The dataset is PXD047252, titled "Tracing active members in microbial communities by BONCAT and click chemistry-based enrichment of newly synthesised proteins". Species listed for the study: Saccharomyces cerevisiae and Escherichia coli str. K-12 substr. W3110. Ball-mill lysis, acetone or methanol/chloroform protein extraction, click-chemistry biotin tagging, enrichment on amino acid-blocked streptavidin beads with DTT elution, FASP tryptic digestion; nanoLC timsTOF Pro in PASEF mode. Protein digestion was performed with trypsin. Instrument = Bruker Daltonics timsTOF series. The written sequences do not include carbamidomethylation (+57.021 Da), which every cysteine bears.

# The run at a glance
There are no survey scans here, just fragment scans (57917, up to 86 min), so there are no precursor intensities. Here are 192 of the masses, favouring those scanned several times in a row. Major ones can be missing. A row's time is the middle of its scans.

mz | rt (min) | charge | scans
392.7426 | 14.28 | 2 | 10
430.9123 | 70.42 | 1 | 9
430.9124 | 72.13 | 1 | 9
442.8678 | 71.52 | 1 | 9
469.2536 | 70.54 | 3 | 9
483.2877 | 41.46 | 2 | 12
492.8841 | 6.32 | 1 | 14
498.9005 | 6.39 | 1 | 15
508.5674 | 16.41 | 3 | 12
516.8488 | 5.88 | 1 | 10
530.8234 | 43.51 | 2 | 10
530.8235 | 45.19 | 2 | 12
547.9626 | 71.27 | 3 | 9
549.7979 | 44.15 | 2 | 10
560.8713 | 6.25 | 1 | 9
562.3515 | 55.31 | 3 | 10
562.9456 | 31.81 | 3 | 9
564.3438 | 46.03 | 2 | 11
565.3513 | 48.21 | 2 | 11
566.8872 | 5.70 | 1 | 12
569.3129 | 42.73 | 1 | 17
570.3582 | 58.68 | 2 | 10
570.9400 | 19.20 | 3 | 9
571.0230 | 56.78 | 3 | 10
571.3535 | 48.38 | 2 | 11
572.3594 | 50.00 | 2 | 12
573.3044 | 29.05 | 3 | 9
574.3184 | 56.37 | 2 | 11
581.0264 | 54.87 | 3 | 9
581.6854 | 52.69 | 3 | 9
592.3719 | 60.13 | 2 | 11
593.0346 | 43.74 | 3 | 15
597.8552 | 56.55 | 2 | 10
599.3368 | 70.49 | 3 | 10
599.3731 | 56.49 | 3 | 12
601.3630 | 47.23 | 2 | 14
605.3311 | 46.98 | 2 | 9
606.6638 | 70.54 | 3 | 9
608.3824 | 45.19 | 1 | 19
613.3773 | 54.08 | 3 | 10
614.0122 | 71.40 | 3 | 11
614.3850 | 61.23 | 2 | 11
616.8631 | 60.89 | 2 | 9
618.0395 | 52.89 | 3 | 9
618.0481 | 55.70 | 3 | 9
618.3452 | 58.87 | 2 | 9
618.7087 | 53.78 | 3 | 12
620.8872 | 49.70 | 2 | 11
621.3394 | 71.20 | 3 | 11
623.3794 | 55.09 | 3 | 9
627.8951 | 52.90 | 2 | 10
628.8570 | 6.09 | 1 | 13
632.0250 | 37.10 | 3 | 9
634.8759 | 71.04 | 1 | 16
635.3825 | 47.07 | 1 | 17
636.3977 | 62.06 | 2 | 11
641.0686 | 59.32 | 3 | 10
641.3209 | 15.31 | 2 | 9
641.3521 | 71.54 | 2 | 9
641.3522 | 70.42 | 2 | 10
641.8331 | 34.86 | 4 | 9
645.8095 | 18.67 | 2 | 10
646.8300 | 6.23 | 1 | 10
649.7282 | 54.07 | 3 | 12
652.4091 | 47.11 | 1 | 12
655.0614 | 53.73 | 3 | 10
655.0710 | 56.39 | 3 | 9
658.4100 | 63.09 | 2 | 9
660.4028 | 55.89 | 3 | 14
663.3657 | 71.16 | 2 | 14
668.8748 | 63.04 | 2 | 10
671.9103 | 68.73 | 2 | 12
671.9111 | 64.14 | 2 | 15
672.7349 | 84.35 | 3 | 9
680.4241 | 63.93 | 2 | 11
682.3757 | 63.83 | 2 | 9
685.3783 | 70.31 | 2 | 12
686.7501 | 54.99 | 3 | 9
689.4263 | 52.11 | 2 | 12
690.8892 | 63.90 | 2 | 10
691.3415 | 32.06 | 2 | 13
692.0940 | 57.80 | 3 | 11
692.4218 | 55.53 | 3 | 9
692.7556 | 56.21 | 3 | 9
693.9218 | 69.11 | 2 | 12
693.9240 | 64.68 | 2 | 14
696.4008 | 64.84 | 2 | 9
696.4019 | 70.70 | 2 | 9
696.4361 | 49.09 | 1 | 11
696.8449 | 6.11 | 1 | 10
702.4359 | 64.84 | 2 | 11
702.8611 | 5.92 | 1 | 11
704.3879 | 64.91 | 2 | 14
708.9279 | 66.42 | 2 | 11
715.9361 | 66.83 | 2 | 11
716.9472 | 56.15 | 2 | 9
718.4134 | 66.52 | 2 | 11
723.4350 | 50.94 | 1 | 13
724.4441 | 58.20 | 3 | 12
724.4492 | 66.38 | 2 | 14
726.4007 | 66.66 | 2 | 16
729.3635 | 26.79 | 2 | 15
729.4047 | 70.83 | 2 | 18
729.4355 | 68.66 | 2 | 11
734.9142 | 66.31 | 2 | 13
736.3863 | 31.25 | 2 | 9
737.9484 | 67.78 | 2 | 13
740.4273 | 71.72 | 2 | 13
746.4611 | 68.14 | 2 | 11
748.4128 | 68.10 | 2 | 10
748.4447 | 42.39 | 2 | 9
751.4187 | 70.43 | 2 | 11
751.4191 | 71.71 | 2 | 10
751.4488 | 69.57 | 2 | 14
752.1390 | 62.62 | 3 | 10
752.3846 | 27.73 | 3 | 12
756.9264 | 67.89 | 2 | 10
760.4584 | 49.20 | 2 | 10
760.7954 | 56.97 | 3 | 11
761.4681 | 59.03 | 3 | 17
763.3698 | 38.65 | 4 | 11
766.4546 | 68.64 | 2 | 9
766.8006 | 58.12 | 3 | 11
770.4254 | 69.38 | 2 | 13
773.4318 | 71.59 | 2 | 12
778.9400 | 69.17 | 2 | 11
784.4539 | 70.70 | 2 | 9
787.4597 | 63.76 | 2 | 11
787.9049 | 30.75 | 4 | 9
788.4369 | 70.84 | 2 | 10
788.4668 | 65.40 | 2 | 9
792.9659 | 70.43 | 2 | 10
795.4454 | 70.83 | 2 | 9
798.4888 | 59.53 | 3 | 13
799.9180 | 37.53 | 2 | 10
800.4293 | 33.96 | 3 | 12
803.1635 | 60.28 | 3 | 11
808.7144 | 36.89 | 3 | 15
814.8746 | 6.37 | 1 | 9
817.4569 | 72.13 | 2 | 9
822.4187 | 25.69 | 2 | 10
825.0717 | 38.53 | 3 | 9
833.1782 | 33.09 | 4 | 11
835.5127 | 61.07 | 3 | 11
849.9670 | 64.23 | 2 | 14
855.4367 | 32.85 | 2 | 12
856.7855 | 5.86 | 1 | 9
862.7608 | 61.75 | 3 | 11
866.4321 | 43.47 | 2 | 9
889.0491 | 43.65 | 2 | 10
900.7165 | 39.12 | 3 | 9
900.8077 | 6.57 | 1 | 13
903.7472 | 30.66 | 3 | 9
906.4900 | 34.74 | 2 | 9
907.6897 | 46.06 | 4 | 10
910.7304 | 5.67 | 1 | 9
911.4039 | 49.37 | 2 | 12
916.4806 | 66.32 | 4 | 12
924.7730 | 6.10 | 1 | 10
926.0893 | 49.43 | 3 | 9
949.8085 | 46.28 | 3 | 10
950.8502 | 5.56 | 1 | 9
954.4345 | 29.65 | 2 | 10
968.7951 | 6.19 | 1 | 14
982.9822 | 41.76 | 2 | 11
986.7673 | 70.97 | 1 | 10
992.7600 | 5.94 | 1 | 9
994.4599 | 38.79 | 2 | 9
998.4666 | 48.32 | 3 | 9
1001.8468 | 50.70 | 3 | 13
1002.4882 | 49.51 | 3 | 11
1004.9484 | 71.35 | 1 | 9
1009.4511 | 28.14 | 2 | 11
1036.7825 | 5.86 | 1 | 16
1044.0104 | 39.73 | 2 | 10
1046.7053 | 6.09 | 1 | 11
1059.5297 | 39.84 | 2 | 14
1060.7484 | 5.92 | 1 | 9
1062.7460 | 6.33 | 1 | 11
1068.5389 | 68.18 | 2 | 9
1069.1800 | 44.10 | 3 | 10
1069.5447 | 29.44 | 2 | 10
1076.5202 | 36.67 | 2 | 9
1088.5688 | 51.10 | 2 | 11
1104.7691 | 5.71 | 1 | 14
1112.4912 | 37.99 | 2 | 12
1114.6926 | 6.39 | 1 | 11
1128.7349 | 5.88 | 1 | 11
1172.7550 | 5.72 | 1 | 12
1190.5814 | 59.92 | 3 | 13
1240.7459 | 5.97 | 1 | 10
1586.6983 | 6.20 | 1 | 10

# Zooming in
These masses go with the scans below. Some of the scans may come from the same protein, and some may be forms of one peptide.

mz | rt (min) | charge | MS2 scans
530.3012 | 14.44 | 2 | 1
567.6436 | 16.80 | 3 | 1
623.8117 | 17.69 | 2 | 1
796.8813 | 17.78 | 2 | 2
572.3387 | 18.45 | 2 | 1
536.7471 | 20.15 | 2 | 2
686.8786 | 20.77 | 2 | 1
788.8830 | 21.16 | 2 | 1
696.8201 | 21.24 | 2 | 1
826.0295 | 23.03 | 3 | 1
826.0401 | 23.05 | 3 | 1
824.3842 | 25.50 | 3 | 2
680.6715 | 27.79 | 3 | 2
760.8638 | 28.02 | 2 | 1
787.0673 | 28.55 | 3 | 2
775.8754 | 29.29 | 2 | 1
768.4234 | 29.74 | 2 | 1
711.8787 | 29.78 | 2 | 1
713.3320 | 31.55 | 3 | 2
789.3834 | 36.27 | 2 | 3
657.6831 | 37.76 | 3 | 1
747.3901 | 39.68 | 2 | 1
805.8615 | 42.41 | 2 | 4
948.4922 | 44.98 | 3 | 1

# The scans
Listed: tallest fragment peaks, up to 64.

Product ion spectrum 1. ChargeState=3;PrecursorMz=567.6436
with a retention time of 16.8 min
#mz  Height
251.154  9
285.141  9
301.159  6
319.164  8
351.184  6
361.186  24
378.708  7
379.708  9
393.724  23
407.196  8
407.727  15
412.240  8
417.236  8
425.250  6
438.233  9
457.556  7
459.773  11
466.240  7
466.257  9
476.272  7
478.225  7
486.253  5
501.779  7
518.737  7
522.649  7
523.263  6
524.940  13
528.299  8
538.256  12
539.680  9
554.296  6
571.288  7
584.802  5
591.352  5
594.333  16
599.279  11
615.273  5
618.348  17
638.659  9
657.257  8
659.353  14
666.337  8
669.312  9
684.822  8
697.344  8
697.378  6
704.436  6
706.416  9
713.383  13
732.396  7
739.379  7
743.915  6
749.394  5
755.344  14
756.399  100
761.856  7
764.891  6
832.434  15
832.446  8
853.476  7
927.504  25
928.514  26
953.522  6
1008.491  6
Peptide matches:
  SQIHKHTIPANIADR - 0.90
Peak assignments: 361.186 -> y3, 659.353 -> y6, 756.399 -> y7, 378.708 -> y7++, 554.296 -> y10++, 618.348 -> y11++, 466.240 -> b4, 594.333 -> b5, 832.446 -> b7, 571.288 -> y5-NH3, 739.379 -> y7-NH3, 953.522 -> y9-NH3, 713.383 -> b6-H2O, 407.727 -> b7-H2O++, 927.504 -> b8-H2O, 928.514 -> b8-NH3, 697.378 -> b13-H2O++

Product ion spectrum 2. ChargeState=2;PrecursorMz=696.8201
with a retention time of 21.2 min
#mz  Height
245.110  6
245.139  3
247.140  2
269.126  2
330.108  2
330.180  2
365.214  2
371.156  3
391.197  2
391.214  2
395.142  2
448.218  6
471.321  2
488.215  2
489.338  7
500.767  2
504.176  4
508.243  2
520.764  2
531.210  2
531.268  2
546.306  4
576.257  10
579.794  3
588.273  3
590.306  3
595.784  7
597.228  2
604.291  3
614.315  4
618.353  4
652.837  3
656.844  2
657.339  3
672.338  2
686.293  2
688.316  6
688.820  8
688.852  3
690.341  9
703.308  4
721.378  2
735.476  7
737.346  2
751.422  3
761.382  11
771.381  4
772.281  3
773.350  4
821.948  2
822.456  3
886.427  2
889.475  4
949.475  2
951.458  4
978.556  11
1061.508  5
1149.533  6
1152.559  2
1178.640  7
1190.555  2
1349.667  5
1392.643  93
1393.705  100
Peptide matches:
  MAEGDKAIEGTDR - 0.99
Peak assignments: 391.197 -> y3, 448.218 -> y4, 690.341 -> y6, 761.382 -> y7, 889.475 -> y8, 1061.508 -> y10, 531.268 -> y10++, 1190.555 -> y11, 595.784 -> y11++, 504.176 -> b5, 703.308 -> b7, 672.338 -> y6-H2O, 686.293 -> b7-NH3, 688.316 -> precursor-NH3++, 1392.643 -> precursor, 688.820 -> precursor-NH3++ isotope

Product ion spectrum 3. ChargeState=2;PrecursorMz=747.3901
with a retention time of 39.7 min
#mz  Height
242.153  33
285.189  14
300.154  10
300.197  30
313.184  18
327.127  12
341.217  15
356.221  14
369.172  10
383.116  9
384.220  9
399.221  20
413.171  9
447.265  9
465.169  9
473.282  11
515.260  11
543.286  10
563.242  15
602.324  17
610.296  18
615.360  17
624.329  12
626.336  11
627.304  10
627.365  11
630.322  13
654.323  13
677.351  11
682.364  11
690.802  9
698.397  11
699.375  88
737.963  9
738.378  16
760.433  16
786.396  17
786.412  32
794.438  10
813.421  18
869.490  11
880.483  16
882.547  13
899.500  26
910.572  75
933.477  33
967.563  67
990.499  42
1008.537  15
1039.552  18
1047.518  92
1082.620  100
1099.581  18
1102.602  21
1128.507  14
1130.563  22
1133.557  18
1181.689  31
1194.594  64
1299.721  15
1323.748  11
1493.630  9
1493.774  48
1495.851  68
Peptide matches:
  SVIFGGFSPEAVAGR - 0.99
Peak assignments: 473.282 -> y5, 602.324 -> y6, 699.375 -> y7, 786.412 -> y8, 933.477 -> y9, 990.499 -> y10, 1047.518 -> y11, 1194.594 -> y12, 447.265 -> b4, 515.260 -> y11-H2O++, 543.286 -> b6-H2O, 738.378 -> precursor-H2O++, 1493.774 -> precursor, 300.154 -> int. EAV

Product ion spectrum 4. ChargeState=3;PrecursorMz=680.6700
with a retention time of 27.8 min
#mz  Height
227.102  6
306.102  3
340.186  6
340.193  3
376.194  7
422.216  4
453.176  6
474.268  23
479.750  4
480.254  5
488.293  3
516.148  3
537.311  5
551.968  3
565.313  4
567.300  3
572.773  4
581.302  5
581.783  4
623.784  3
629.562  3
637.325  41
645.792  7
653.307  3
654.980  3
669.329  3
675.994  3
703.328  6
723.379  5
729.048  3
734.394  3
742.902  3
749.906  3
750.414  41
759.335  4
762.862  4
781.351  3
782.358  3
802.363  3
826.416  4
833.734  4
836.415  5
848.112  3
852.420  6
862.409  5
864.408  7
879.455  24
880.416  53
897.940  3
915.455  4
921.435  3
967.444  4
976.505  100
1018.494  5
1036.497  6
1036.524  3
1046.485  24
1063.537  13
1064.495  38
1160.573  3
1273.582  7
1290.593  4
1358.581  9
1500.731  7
Peptide matches:
  VTLNHGEEPSPELYAEVR - 0.99
Peak assignments: 474.268 -> y4, 637.325 -> y5, 750.414 -> y6, 879.455 -> y7, 976.505 -> y8, 1063.537 -> y9, 1160.573 -> y10, 565.313 -> b5, 376.194 -> b7++, 880.416 -> b8, 1064.495 -> b10, 1290.593 -> b12, 645.792 -> b12++, 479.750 -> y8-H2O++, 480.254 -> y8-NH3++, 862.409 -> b8-H2O, 1046.485 -> b10-H2O, 572.773 -> b11-NH3++, 1273.582 -> b12-NH3, 537.311 -> a5, 852.420 -> a8, 1036.497 -> a10, 227.102 -> int. EP, 340.186 -> int. PEL, 422.216 -> int. LNHG, 703.328 -> int. PELYAE

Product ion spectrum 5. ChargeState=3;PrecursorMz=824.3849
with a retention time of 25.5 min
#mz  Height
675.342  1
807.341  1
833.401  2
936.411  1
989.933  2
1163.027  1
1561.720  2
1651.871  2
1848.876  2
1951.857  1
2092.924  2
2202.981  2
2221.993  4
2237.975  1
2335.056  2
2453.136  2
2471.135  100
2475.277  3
Peptide matches:
  HLQEN[Deamidated]GDRTAIIWEGDDASQSK - 0.75
Peak assignments: 807.341 -> y8, 1848.876 -> y17, 2092.924 -> y19, 675.342 -> b12++, 1951.857 -> b17, 2237.975 -> b20, 1163.027 -> b21++, 2202.981 -> y20-H2O, 2471.135 -> precursor

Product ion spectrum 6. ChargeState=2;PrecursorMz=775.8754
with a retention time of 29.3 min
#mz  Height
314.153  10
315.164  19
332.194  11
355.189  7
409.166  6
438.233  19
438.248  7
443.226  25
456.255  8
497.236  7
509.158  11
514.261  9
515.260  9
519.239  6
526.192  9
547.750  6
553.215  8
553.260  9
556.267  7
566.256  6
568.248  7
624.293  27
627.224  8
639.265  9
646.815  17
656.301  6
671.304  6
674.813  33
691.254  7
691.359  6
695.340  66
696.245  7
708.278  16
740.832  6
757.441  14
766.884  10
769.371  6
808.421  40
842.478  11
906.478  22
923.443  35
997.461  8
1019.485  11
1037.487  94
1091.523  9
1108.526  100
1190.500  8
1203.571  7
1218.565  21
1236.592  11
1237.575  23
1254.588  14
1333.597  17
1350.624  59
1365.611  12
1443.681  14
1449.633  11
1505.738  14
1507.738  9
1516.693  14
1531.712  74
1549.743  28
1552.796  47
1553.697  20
Peptide matches:
  SLNQANDIAADFGSK - 0.99
Peak assignments: 438.233 -> y4, 553.260 -> y5, 624.293 -> y6, 695.340 -> y7, 808.421 -> y8, 923.443 -> y9, 1037.487 -> y10, 519.239 -> y10++, 1108.526 -> y11, 1236.592 -> y12, 1350.624 -> y13, 315.164 -> b3, 443.226 -> b4, 514.261 -> b5, 1019.485 -> y10-H2O, 1218.565 -> y12-H2O, 1333.597 -> y13-NH3, 497.236 -> b5-NH3

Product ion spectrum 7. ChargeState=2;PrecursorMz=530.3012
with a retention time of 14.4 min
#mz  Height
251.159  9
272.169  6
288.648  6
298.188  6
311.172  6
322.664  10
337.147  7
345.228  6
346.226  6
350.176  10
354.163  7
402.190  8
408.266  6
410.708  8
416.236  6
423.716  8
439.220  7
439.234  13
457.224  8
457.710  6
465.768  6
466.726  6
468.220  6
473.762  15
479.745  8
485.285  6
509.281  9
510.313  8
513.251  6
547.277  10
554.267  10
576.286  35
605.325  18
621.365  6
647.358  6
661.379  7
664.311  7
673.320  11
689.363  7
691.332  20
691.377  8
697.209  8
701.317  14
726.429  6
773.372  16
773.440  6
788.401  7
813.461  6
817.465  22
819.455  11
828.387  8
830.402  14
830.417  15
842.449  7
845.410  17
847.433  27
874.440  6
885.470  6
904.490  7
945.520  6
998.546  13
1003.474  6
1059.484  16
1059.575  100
Peptide matches: unassigned

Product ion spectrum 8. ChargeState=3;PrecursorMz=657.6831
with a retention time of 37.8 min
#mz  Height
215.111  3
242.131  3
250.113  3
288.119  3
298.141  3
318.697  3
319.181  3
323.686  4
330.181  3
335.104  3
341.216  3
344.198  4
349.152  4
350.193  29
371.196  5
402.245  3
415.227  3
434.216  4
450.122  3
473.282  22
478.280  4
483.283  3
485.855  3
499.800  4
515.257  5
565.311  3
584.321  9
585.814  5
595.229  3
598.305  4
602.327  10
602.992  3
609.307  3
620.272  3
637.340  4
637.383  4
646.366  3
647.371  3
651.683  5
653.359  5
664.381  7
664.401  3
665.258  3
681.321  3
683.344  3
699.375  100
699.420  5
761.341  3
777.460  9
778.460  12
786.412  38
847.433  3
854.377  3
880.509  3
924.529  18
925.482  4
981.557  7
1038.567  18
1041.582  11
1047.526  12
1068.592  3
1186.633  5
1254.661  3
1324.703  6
Relative to scan 3, the neutral mass is about 477.26 Da heavier. Shared peaks include that scan's y5, y6, y7, y8 and y11. Shifted by that mass: that scan's b4 to 924.529 (b9 here).
Peptide matches:
  IGAVHSVIFGGFSPEAVAGR - 0.99
Peak assignments: 402.245 -> y4, 473.282 -> y5, 602.327 -> y6, 699.375 -> y7, 350.193 -> y7++, 786.412 -> y8, 1047.526 -> y11, 341.216 -> b4, 478.280 -> b5, 565.311 -> b6, 664.381 -> b7, 777.460 -> b8, 924.529 -> b9, 981.557 -> b10, 1038.567 -> b11, 215.111 -> y2-NH3, 584.321 -> y6-H2O, 515.257 -> y11-H2O++, 646.366 -> b7-H2O, 323.686 -> b7-H2O++, 1254.661 -> b13-H2O, 651.683 -> precursor-H2O+++, 298.141 -> int. PEA, 349.152 -> int. GGFS

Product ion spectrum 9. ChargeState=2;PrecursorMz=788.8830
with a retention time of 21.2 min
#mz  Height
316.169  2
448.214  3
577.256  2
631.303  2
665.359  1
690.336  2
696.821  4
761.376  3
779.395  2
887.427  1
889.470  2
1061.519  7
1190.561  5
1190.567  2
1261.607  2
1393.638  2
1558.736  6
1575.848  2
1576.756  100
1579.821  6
Against scan 2, the neutral mass is about 184.13 Da heavier. Shared peaks include scan 2's y4, y6, y7, y8, y10 and y11. Shifted by that mass: that scan's b7 to 887.427 (b9 here).
Peptide matches:
  ALMAEGDKAIEGTDR - 0.99
Peak assignments: 448.214 -> y4, 577.256 -> y5, 690.336 -> y6, 761.376 -> y7, 889.470 -> y8, 1061.519 -> y10, 1190.567 -> y11, 1261.607 -> y12, 631.303 -> y12++, 696.821 -> y13++, 316.169 -> b3, 887.427 -> b9, 1576.756 -> precursor

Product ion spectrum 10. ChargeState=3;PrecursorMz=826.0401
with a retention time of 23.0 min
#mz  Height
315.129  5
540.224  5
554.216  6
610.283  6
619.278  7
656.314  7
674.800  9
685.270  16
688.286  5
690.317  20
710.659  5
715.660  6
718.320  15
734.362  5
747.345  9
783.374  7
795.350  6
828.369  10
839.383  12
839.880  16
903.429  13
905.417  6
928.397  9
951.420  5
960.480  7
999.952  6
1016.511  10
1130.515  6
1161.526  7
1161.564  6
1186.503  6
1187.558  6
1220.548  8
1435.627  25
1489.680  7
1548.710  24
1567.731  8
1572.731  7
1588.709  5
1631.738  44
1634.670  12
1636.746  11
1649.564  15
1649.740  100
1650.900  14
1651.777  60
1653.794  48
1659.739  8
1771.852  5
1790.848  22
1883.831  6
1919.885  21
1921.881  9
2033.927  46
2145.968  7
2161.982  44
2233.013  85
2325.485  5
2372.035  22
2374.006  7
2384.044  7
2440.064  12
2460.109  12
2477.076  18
Peptide matches:
  NEAQNELELSEGSDDNEGIKER - 0.99
Peak assignments: 960.480 -> y8, 610.283 -> y11++, 674.800 -> y12++, 1435.627 -> y13, 718.320 -> y13++, 1548.710 -> y14, 839.383 -> y15++, 1790.848 -> y16, 1919.885 -> y17, 2033.927 -> y18, 2161.982 -> y19, 2233.013 -> y20, 315.129 -> b3, 928.397 -> b8, 1659.739 -> y15-H2O, 839.880 -> y15++ isotope

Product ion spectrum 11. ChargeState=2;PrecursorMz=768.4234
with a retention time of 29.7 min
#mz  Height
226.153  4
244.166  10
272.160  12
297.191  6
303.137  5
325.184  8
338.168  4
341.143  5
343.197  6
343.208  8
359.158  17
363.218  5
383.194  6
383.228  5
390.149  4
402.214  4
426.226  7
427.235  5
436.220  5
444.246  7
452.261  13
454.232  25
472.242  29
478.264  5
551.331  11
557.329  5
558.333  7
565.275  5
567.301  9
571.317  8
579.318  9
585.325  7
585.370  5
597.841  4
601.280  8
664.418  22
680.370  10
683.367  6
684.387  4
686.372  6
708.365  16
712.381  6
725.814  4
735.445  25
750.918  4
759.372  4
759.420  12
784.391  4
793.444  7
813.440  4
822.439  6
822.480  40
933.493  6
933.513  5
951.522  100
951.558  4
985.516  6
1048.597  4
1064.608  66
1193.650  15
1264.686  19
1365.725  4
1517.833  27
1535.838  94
Peptide matches:
  LGTAEIESALVAHPK - 0.99
Peak assignments: 244.166 -> y2, 452.261 -> y4, 551.331 -> y5, 664.418 -> y6, 735.445 -> y7, 822.480 -> y8, 951.522 -> y9, 1064.608 -> y10, 1193.650 -> y11, 1264.686 -> y12, 1365.725 -> y13, 683.367 -> y13++, 272.160 -> b3, 343.197 -> b4, 472.242 -> b5, 585.325 -> b6, 985.516 -> b10, 226.153 -> y2-H2O, 933.513 -> y9-H2O, 325.184 -> b4-H2O, 454.232 -> b5-H2O, 686.372 -> b14-H2O++, 444.246 -> a5, 557.329 -> a6, 759.420 -> precursor-H2O++, 1535.838 -> precursor, 359.158 -> int. GTAE

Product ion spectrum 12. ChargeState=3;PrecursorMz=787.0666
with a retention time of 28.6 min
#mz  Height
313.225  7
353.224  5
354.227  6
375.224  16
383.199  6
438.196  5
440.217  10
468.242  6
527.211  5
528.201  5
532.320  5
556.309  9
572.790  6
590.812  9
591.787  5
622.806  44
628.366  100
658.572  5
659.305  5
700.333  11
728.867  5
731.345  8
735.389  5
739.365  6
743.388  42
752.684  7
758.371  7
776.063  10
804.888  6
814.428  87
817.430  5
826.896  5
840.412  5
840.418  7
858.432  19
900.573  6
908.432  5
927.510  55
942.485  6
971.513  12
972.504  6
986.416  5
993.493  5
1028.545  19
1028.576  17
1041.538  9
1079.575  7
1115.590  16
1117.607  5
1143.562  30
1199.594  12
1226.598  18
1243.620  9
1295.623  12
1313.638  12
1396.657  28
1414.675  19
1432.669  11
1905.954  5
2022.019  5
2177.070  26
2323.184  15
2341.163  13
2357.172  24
Peptide matches:
  KIAAGDTSNLGDTSTLADPGVVEK - 0.99
Peak assignments: 375.224 -> y3, 628.366 -> y6, 743.388 -> y7, 814.428 -> y8, 927.510 -> y9, 1028.576 -> y10, 1115.590 -> y11, 313.225 -> b3, 556.309 -> b6, 858.432 -> b9, 971.513 -> b10, 1028.545 -> b11, 1143.562 -> b12, 622.806 -> b13++, 1432.669 -> b15, 1199.594 -> y12-NH3, 840.418 -> b9-H2O, 1226.598 -> b13-H2O, 1313.638 -> b14-H2O, 1414.675 -> b15-H2O

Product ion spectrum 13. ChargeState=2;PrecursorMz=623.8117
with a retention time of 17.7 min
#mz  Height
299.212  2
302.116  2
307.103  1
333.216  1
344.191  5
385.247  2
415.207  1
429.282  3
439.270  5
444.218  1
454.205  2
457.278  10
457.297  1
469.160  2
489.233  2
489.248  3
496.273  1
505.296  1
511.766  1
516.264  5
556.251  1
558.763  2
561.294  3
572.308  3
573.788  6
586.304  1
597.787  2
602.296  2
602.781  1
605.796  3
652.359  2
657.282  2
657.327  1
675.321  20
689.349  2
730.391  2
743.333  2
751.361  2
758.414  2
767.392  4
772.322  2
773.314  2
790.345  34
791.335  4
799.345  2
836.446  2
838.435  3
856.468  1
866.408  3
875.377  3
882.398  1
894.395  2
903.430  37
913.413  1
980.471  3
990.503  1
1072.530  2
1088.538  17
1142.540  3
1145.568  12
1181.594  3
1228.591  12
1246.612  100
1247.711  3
Peptide matches:
  TGGKIDWQEGR - 0.99
Peak assignments: 489.248 -> y4, 675.321 -> y5, 790.345 -> y6, 903.430 -> y7, 516.264 -> y8++, 1088.538 -> y9, 1145.568 -> y10, 344.191 -> b4, 457.278 -> b5, 572.308 -> b6, 772.322 -> y6-H2O, 773.314 -> y6-NH3, 439.270 -> b5-H2O, 429.282 -> a5, 1246.612 -> precursor

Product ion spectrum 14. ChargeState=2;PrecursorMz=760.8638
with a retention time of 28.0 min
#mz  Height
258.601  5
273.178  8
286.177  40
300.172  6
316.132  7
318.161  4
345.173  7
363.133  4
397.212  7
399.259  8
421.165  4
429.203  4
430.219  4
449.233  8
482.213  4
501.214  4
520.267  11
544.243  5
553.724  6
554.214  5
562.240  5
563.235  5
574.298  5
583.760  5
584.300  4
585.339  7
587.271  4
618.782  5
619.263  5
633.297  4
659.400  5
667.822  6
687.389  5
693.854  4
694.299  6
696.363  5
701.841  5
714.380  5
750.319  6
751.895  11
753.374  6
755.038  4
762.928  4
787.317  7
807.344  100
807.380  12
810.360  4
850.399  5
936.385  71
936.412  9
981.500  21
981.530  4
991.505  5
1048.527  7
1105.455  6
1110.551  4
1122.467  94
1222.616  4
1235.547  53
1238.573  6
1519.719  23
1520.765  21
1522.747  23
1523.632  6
Peptide matches:
  TAIIWEGDDASQSK - 0.99
Peak assignments: 449.233 -> y4, 520.267 -> y5, 750.319 -> y7, 807.344 -> y8, 936.385 -> y9, 1122.467 -> y10, 1235.547 -> y11, 286.177 -> b3, 399.259 -> b4, 585.339 -> b5, 714.380 -> b6, 345.173 -> y3-NH3, 696.363 -> b6-H2O, 300.172 -> int. IW

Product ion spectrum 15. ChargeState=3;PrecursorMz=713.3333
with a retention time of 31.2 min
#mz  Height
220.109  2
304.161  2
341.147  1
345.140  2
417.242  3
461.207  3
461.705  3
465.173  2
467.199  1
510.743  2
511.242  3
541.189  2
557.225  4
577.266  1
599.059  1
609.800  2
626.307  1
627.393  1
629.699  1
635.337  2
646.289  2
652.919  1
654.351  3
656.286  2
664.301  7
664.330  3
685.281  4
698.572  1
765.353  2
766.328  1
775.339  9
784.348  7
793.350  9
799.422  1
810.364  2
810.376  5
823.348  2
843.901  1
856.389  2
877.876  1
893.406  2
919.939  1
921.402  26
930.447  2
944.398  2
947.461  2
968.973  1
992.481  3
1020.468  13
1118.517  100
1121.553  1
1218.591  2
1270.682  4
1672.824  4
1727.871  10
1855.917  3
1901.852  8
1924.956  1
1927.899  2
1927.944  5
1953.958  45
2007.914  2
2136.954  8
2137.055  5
Peptide matches: no confident match

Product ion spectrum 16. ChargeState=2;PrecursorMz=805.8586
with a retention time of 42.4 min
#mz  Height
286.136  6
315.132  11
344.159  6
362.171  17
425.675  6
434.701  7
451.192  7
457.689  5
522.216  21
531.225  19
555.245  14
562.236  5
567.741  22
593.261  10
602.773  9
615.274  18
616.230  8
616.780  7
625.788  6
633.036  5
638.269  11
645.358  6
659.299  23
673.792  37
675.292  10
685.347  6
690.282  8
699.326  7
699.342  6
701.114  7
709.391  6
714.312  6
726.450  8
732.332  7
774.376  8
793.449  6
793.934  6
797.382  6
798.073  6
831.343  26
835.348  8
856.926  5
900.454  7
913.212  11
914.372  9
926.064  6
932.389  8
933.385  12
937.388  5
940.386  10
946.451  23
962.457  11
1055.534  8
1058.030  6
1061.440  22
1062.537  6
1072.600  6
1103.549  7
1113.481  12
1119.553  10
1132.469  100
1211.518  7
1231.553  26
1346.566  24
Peptide matches:
  LNYSGEGNEPVERM[Oxidation] - 0.25
Peak assignments: 451.192 -> y3, 835.348 -> b8, 1061.440 -> b10

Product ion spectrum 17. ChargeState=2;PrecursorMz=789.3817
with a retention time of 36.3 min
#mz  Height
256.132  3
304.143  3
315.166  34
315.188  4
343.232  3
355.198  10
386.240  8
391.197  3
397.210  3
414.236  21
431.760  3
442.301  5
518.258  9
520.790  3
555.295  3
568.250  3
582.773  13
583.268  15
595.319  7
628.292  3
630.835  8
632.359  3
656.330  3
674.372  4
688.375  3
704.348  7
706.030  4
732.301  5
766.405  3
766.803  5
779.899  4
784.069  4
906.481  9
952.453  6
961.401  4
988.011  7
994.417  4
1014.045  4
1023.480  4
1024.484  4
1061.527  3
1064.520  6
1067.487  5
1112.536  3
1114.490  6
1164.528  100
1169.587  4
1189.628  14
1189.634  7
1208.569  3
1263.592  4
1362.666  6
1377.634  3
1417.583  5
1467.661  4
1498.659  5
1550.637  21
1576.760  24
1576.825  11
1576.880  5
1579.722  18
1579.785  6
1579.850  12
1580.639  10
Peptide matches:
  SINVPDTFWGEQGK - 0.99
Peak assignments: 518.258 -> y5, 704.348 -> y6, 952.453 -> y8, 1067.487 -> y9, 1164.528 -> y10, 582.773 -> y10++, 1263.592 -> y11, 1377.634 -> y12, 315.166 -> b3, 414.236 -> b4, 397.210 -> b4-NH3, 386.240 -> a4

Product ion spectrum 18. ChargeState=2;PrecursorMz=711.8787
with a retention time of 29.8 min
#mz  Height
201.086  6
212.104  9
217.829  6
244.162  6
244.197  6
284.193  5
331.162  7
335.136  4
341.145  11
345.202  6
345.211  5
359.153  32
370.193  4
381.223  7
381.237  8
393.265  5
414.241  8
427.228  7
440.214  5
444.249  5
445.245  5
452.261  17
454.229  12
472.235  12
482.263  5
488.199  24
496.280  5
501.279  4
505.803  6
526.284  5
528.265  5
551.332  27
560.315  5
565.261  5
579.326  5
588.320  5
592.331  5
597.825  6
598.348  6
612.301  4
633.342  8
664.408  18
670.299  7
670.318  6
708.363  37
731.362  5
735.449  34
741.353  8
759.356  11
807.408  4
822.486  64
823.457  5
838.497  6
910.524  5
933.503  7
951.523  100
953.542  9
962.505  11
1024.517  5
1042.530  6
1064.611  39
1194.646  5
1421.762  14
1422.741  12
Relative to scan 11, this peptide measures about 113.09 Da lighter. Recurring here: that scan's y2, y4, y5, y6, y7, y8, y9 and y10. Shifted by that mass: scan 11's b5 to 359.153 (b4 here), b6 to 472.235 (b5 here).
Peptide matches:
  GTAEIESALVAHPK - 0.99
Peak assignments: 244.162 -> y2, 381.223 -> y3, 452.261 -> y4, 551.332 -> y5, 664.408 -> y6, 735.449 -> y7, 822.486 -> y8, 951.523 -> y9, 1064.611 -> y10, 359.153 -> b4, 472.235 -> b5, 759.356 -> b8, 1042.530 -> b11, 933.503 -> y9-H2O, 588.320 -> y11-H2O++, 212.104 -> b3-H2O, 341.145 -> b4-H2O, 454.229 -> b5-H2O, 670.299 -> b7-H2O, 741.353 -> b8-H2O, 1024.517 -> b11-H2O, 331.162 -> a4, 201.086 -> int. AE, 284.193 -> int. ALV

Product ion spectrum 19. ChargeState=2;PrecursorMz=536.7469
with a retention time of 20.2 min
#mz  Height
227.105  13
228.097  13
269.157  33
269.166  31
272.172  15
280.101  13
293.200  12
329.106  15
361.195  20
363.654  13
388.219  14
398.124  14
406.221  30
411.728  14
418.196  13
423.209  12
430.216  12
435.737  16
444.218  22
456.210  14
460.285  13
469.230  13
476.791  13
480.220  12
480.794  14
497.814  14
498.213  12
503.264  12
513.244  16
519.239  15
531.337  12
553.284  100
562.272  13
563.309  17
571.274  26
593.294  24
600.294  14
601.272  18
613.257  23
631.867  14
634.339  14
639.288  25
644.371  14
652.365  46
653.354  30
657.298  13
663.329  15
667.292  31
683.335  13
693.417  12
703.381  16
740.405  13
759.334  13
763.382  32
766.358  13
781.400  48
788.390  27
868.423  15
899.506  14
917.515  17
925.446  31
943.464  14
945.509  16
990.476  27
Peptide matches: no peptide assigned

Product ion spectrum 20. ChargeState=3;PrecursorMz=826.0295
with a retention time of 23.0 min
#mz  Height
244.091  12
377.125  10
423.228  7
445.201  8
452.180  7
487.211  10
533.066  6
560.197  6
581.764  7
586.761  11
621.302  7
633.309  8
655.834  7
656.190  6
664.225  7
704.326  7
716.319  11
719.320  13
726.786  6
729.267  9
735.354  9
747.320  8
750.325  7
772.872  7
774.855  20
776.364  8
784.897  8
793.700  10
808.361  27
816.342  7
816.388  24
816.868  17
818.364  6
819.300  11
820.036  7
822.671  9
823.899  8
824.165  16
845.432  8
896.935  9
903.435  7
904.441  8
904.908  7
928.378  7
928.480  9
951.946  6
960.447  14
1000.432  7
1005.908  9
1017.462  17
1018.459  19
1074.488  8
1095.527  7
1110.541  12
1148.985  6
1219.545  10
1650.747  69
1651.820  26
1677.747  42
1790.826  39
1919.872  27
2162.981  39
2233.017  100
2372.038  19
The same precursor as scan 10 and at about the same time. Shared peaks include scan 10's y16, y17 and y20.
Peptide matches:
  NEAQNELELSEGSDDNEGIKER - 0.90
Peak assignments: 845.432 -> y7, 423.228 -> y7++, 581.764 -> y10++, 1219.545 -> y11, 774.855 -> y14++, 1677.747 -> y15, 1790.826 -> y16, 1919.872 -> y17, 960.447 -> y17++, 1017.462 -> y18++, 2233.017 -> y20, 244.091 -> b2, 820.036 -> precursor-H2O+++

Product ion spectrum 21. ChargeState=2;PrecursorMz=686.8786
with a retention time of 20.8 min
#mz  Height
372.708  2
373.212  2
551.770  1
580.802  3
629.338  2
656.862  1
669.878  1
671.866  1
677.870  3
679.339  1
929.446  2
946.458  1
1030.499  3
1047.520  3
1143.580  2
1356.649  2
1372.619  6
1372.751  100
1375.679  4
Peptide matches:
  LVITSDEGVRAGR - 0.90
Peak assignments: 372.708 -> y7++, 946.458 -> y9, 1047.520 -> y10, 580.802 -> y11++, 629.338 -> b6, 929.446 -> y9-NH3, 1030.499 -> y10-NH3, 1143.580 -> y11-NH3, 677.870 -> precursor-H2O++, 1372.751 -> precursor

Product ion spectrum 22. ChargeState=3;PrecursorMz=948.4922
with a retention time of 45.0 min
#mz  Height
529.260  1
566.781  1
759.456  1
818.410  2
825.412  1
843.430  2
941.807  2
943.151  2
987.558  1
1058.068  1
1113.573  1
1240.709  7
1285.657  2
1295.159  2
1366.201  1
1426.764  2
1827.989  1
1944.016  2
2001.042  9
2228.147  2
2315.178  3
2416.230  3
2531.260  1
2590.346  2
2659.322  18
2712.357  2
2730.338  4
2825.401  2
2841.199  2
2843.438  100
Peptide matches:
  IAAGDTSNLGDTSTLADPGVVEKLLEEK - 0.90
Peak assignments: 759.456 -> y6, 987.558 -> y8, 1240.709 -> y11, 1426.764 -> y13, 1944.016 -> y18, 2001.042 -> y19, 2228.147 -> y21, 2315.178 -> y22, 2416.230 -> y23, 2531.260 -> y24, 2659.322 -> y26, 2730.338 -> y27, 529.260 -> b6, 843.430 -> b9, 1285.657 -> y25-H2O++, 2712.357 -> y27-H2O, 825.412 -> b9-H2O, 2843.438 -> precursor

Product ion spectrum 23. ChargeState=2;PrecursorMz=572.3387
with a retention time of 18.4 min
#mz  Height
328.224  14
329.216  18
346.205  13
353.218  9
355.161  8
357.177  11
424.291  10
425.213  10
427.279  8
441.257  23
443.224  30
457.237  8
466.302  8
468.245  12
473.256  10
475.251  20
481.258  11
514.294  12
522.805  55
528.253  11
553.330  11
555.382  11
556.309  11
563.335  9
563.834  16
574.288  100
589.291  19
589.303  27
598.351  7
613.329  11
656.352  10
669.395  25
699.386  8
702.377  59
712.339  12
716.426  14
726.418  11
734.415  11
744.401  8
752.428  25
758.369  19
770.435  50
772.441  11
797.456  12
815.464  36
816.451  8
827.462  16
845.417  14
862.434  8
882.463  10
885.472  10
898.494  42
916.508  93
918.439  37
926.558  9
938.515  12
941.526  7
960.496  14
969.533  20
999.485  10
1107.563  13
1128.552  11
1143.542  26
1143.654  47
Peptide matches:
  VKTLLNEKAGA - 0.99
Peak assignments: 346.205 -> y4, 475.251 -> y5, 589.291 -> y6, 702.377 -> y7, 815.464 -> y8, 916.508 -> y9, 522.805 -> y10++, 329.216 -> b3, 555.382 -> b5, 926.558 -> b8, 457.237 -> y5-H2O, 797.456 -> y8-H2O, 898.494 -> y9-H2O, 514.294 -> y10-NH3++, 424.291 -> b4-H2O, 563.335 -> precursor-H2O++, 563.834 -> precursor-NH3++, 328.224 -> int. TLL, 357.177 -> int. LNE, 443.224 -> int. NEKA

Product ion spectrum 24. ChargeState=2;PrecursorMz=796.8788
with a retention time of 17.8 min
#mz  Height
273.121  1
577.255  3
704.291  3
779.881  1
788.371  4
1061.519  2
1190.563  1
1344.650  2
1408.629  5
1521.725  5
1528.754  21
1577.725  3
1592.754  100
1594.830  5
Compared with scan 9, this peptide measures about 15.99 Da heavier. The peaks in common include that scan's y5, y10 and y11.
Peptide matches:
  ALM[Oxidation]AEGDKAIEGTDR - 0.90
Peak assignments: 577.255 -> y5, 1061.519 -> y10, 1190.563 -> y11, 1408.629 -> y13, 1521.725 -> y14, 704.291 -> b7, 273.121 -> y2-NH3, 788.371 -> precursor-NH3++, 1592.754 -> precursor

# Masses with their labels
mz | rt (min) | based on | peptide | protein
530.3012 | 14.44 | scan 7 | no label | -
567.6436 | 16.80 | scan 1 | SQIHKHTIPANIADR | acs
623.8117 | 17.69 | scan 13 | TGGKIDWQEGR | acs
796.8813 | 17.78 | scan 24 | ALM[Oxidation]AEGDKAIEGTDR | acs
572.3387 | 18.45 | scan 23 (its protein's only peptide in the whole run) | VKTLLNEKAGA | rpmC (rests on one peptide)
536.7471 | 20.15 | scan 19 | no label | -
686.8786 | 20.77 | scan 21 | LVITSDEGVRAGR | acs
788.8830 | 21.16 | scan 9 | ALMAEGDKAIEGTDR | acs
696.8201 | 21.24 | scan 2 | MAEGDKAIEGTDR | acs
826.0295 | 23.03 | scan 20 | NEAQNELELSEGSDDNEGIKER | exbB
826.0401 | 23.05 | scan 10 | NEAQNELELSEGSDDNEGIKER | exbB
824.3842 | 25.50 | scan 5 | HLQEN[Deamidated]GDRTAIIWEGDDASQSK (uncertain) | acs, if the peptide is right
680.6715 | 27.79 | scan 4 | VTLNHGEEPSPELYAEVR | acs
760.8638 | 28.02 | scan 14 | TAIIWEGDDASQSK | acs
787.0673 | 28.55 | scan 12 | KIAAGDTSNLGDTSTLADPGVVEK | acs
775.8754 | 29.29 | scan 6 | SLNQANDIAADFGSK | exbB
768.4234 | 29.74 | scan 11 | LGTAEIESALVAHPK | acs
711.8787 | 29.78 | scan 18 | GTAEIESALVAHPK | acs
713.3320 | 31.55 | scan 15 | no label | -
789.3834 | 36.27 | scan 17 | SINVPDTFWGEQGK | acs
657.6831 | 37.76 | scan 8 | IGAVHSVIFGGFSPEAVAGR | acs
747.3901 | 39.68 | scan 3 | SVIFGGFSPEAVAGR | acs
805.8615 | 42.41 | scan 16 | LNYSGEGNEPVERM[Oxidation] (only a guess) | glnD, if the peptide is right
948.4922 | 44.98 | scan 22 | IAAGDTSNLGDTSTLADPGVVEKLLEEK | acs

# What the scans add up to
- Scans 1, 2, 3, 4, 8, 9, 11, 12, 13, 14, 17, 18, 21, 22 and 24: 14 peptides of Acetyl-coenzyme A synthetase (acs, P27550). These scans cover residues 2-16, 31-44, 93-106, 155-174, 182-194, 223-233, 363-377, 527-541, 563-580 and 617-645 of its 652 residues. Scan 5 may belong here too.
- Scans 6, 10 and 20: 2 peptides of Biopolymer transport protein ExbB (exbB, P0ABU8). These scans cover residues 67-81 and 89-110 of its 244 residues.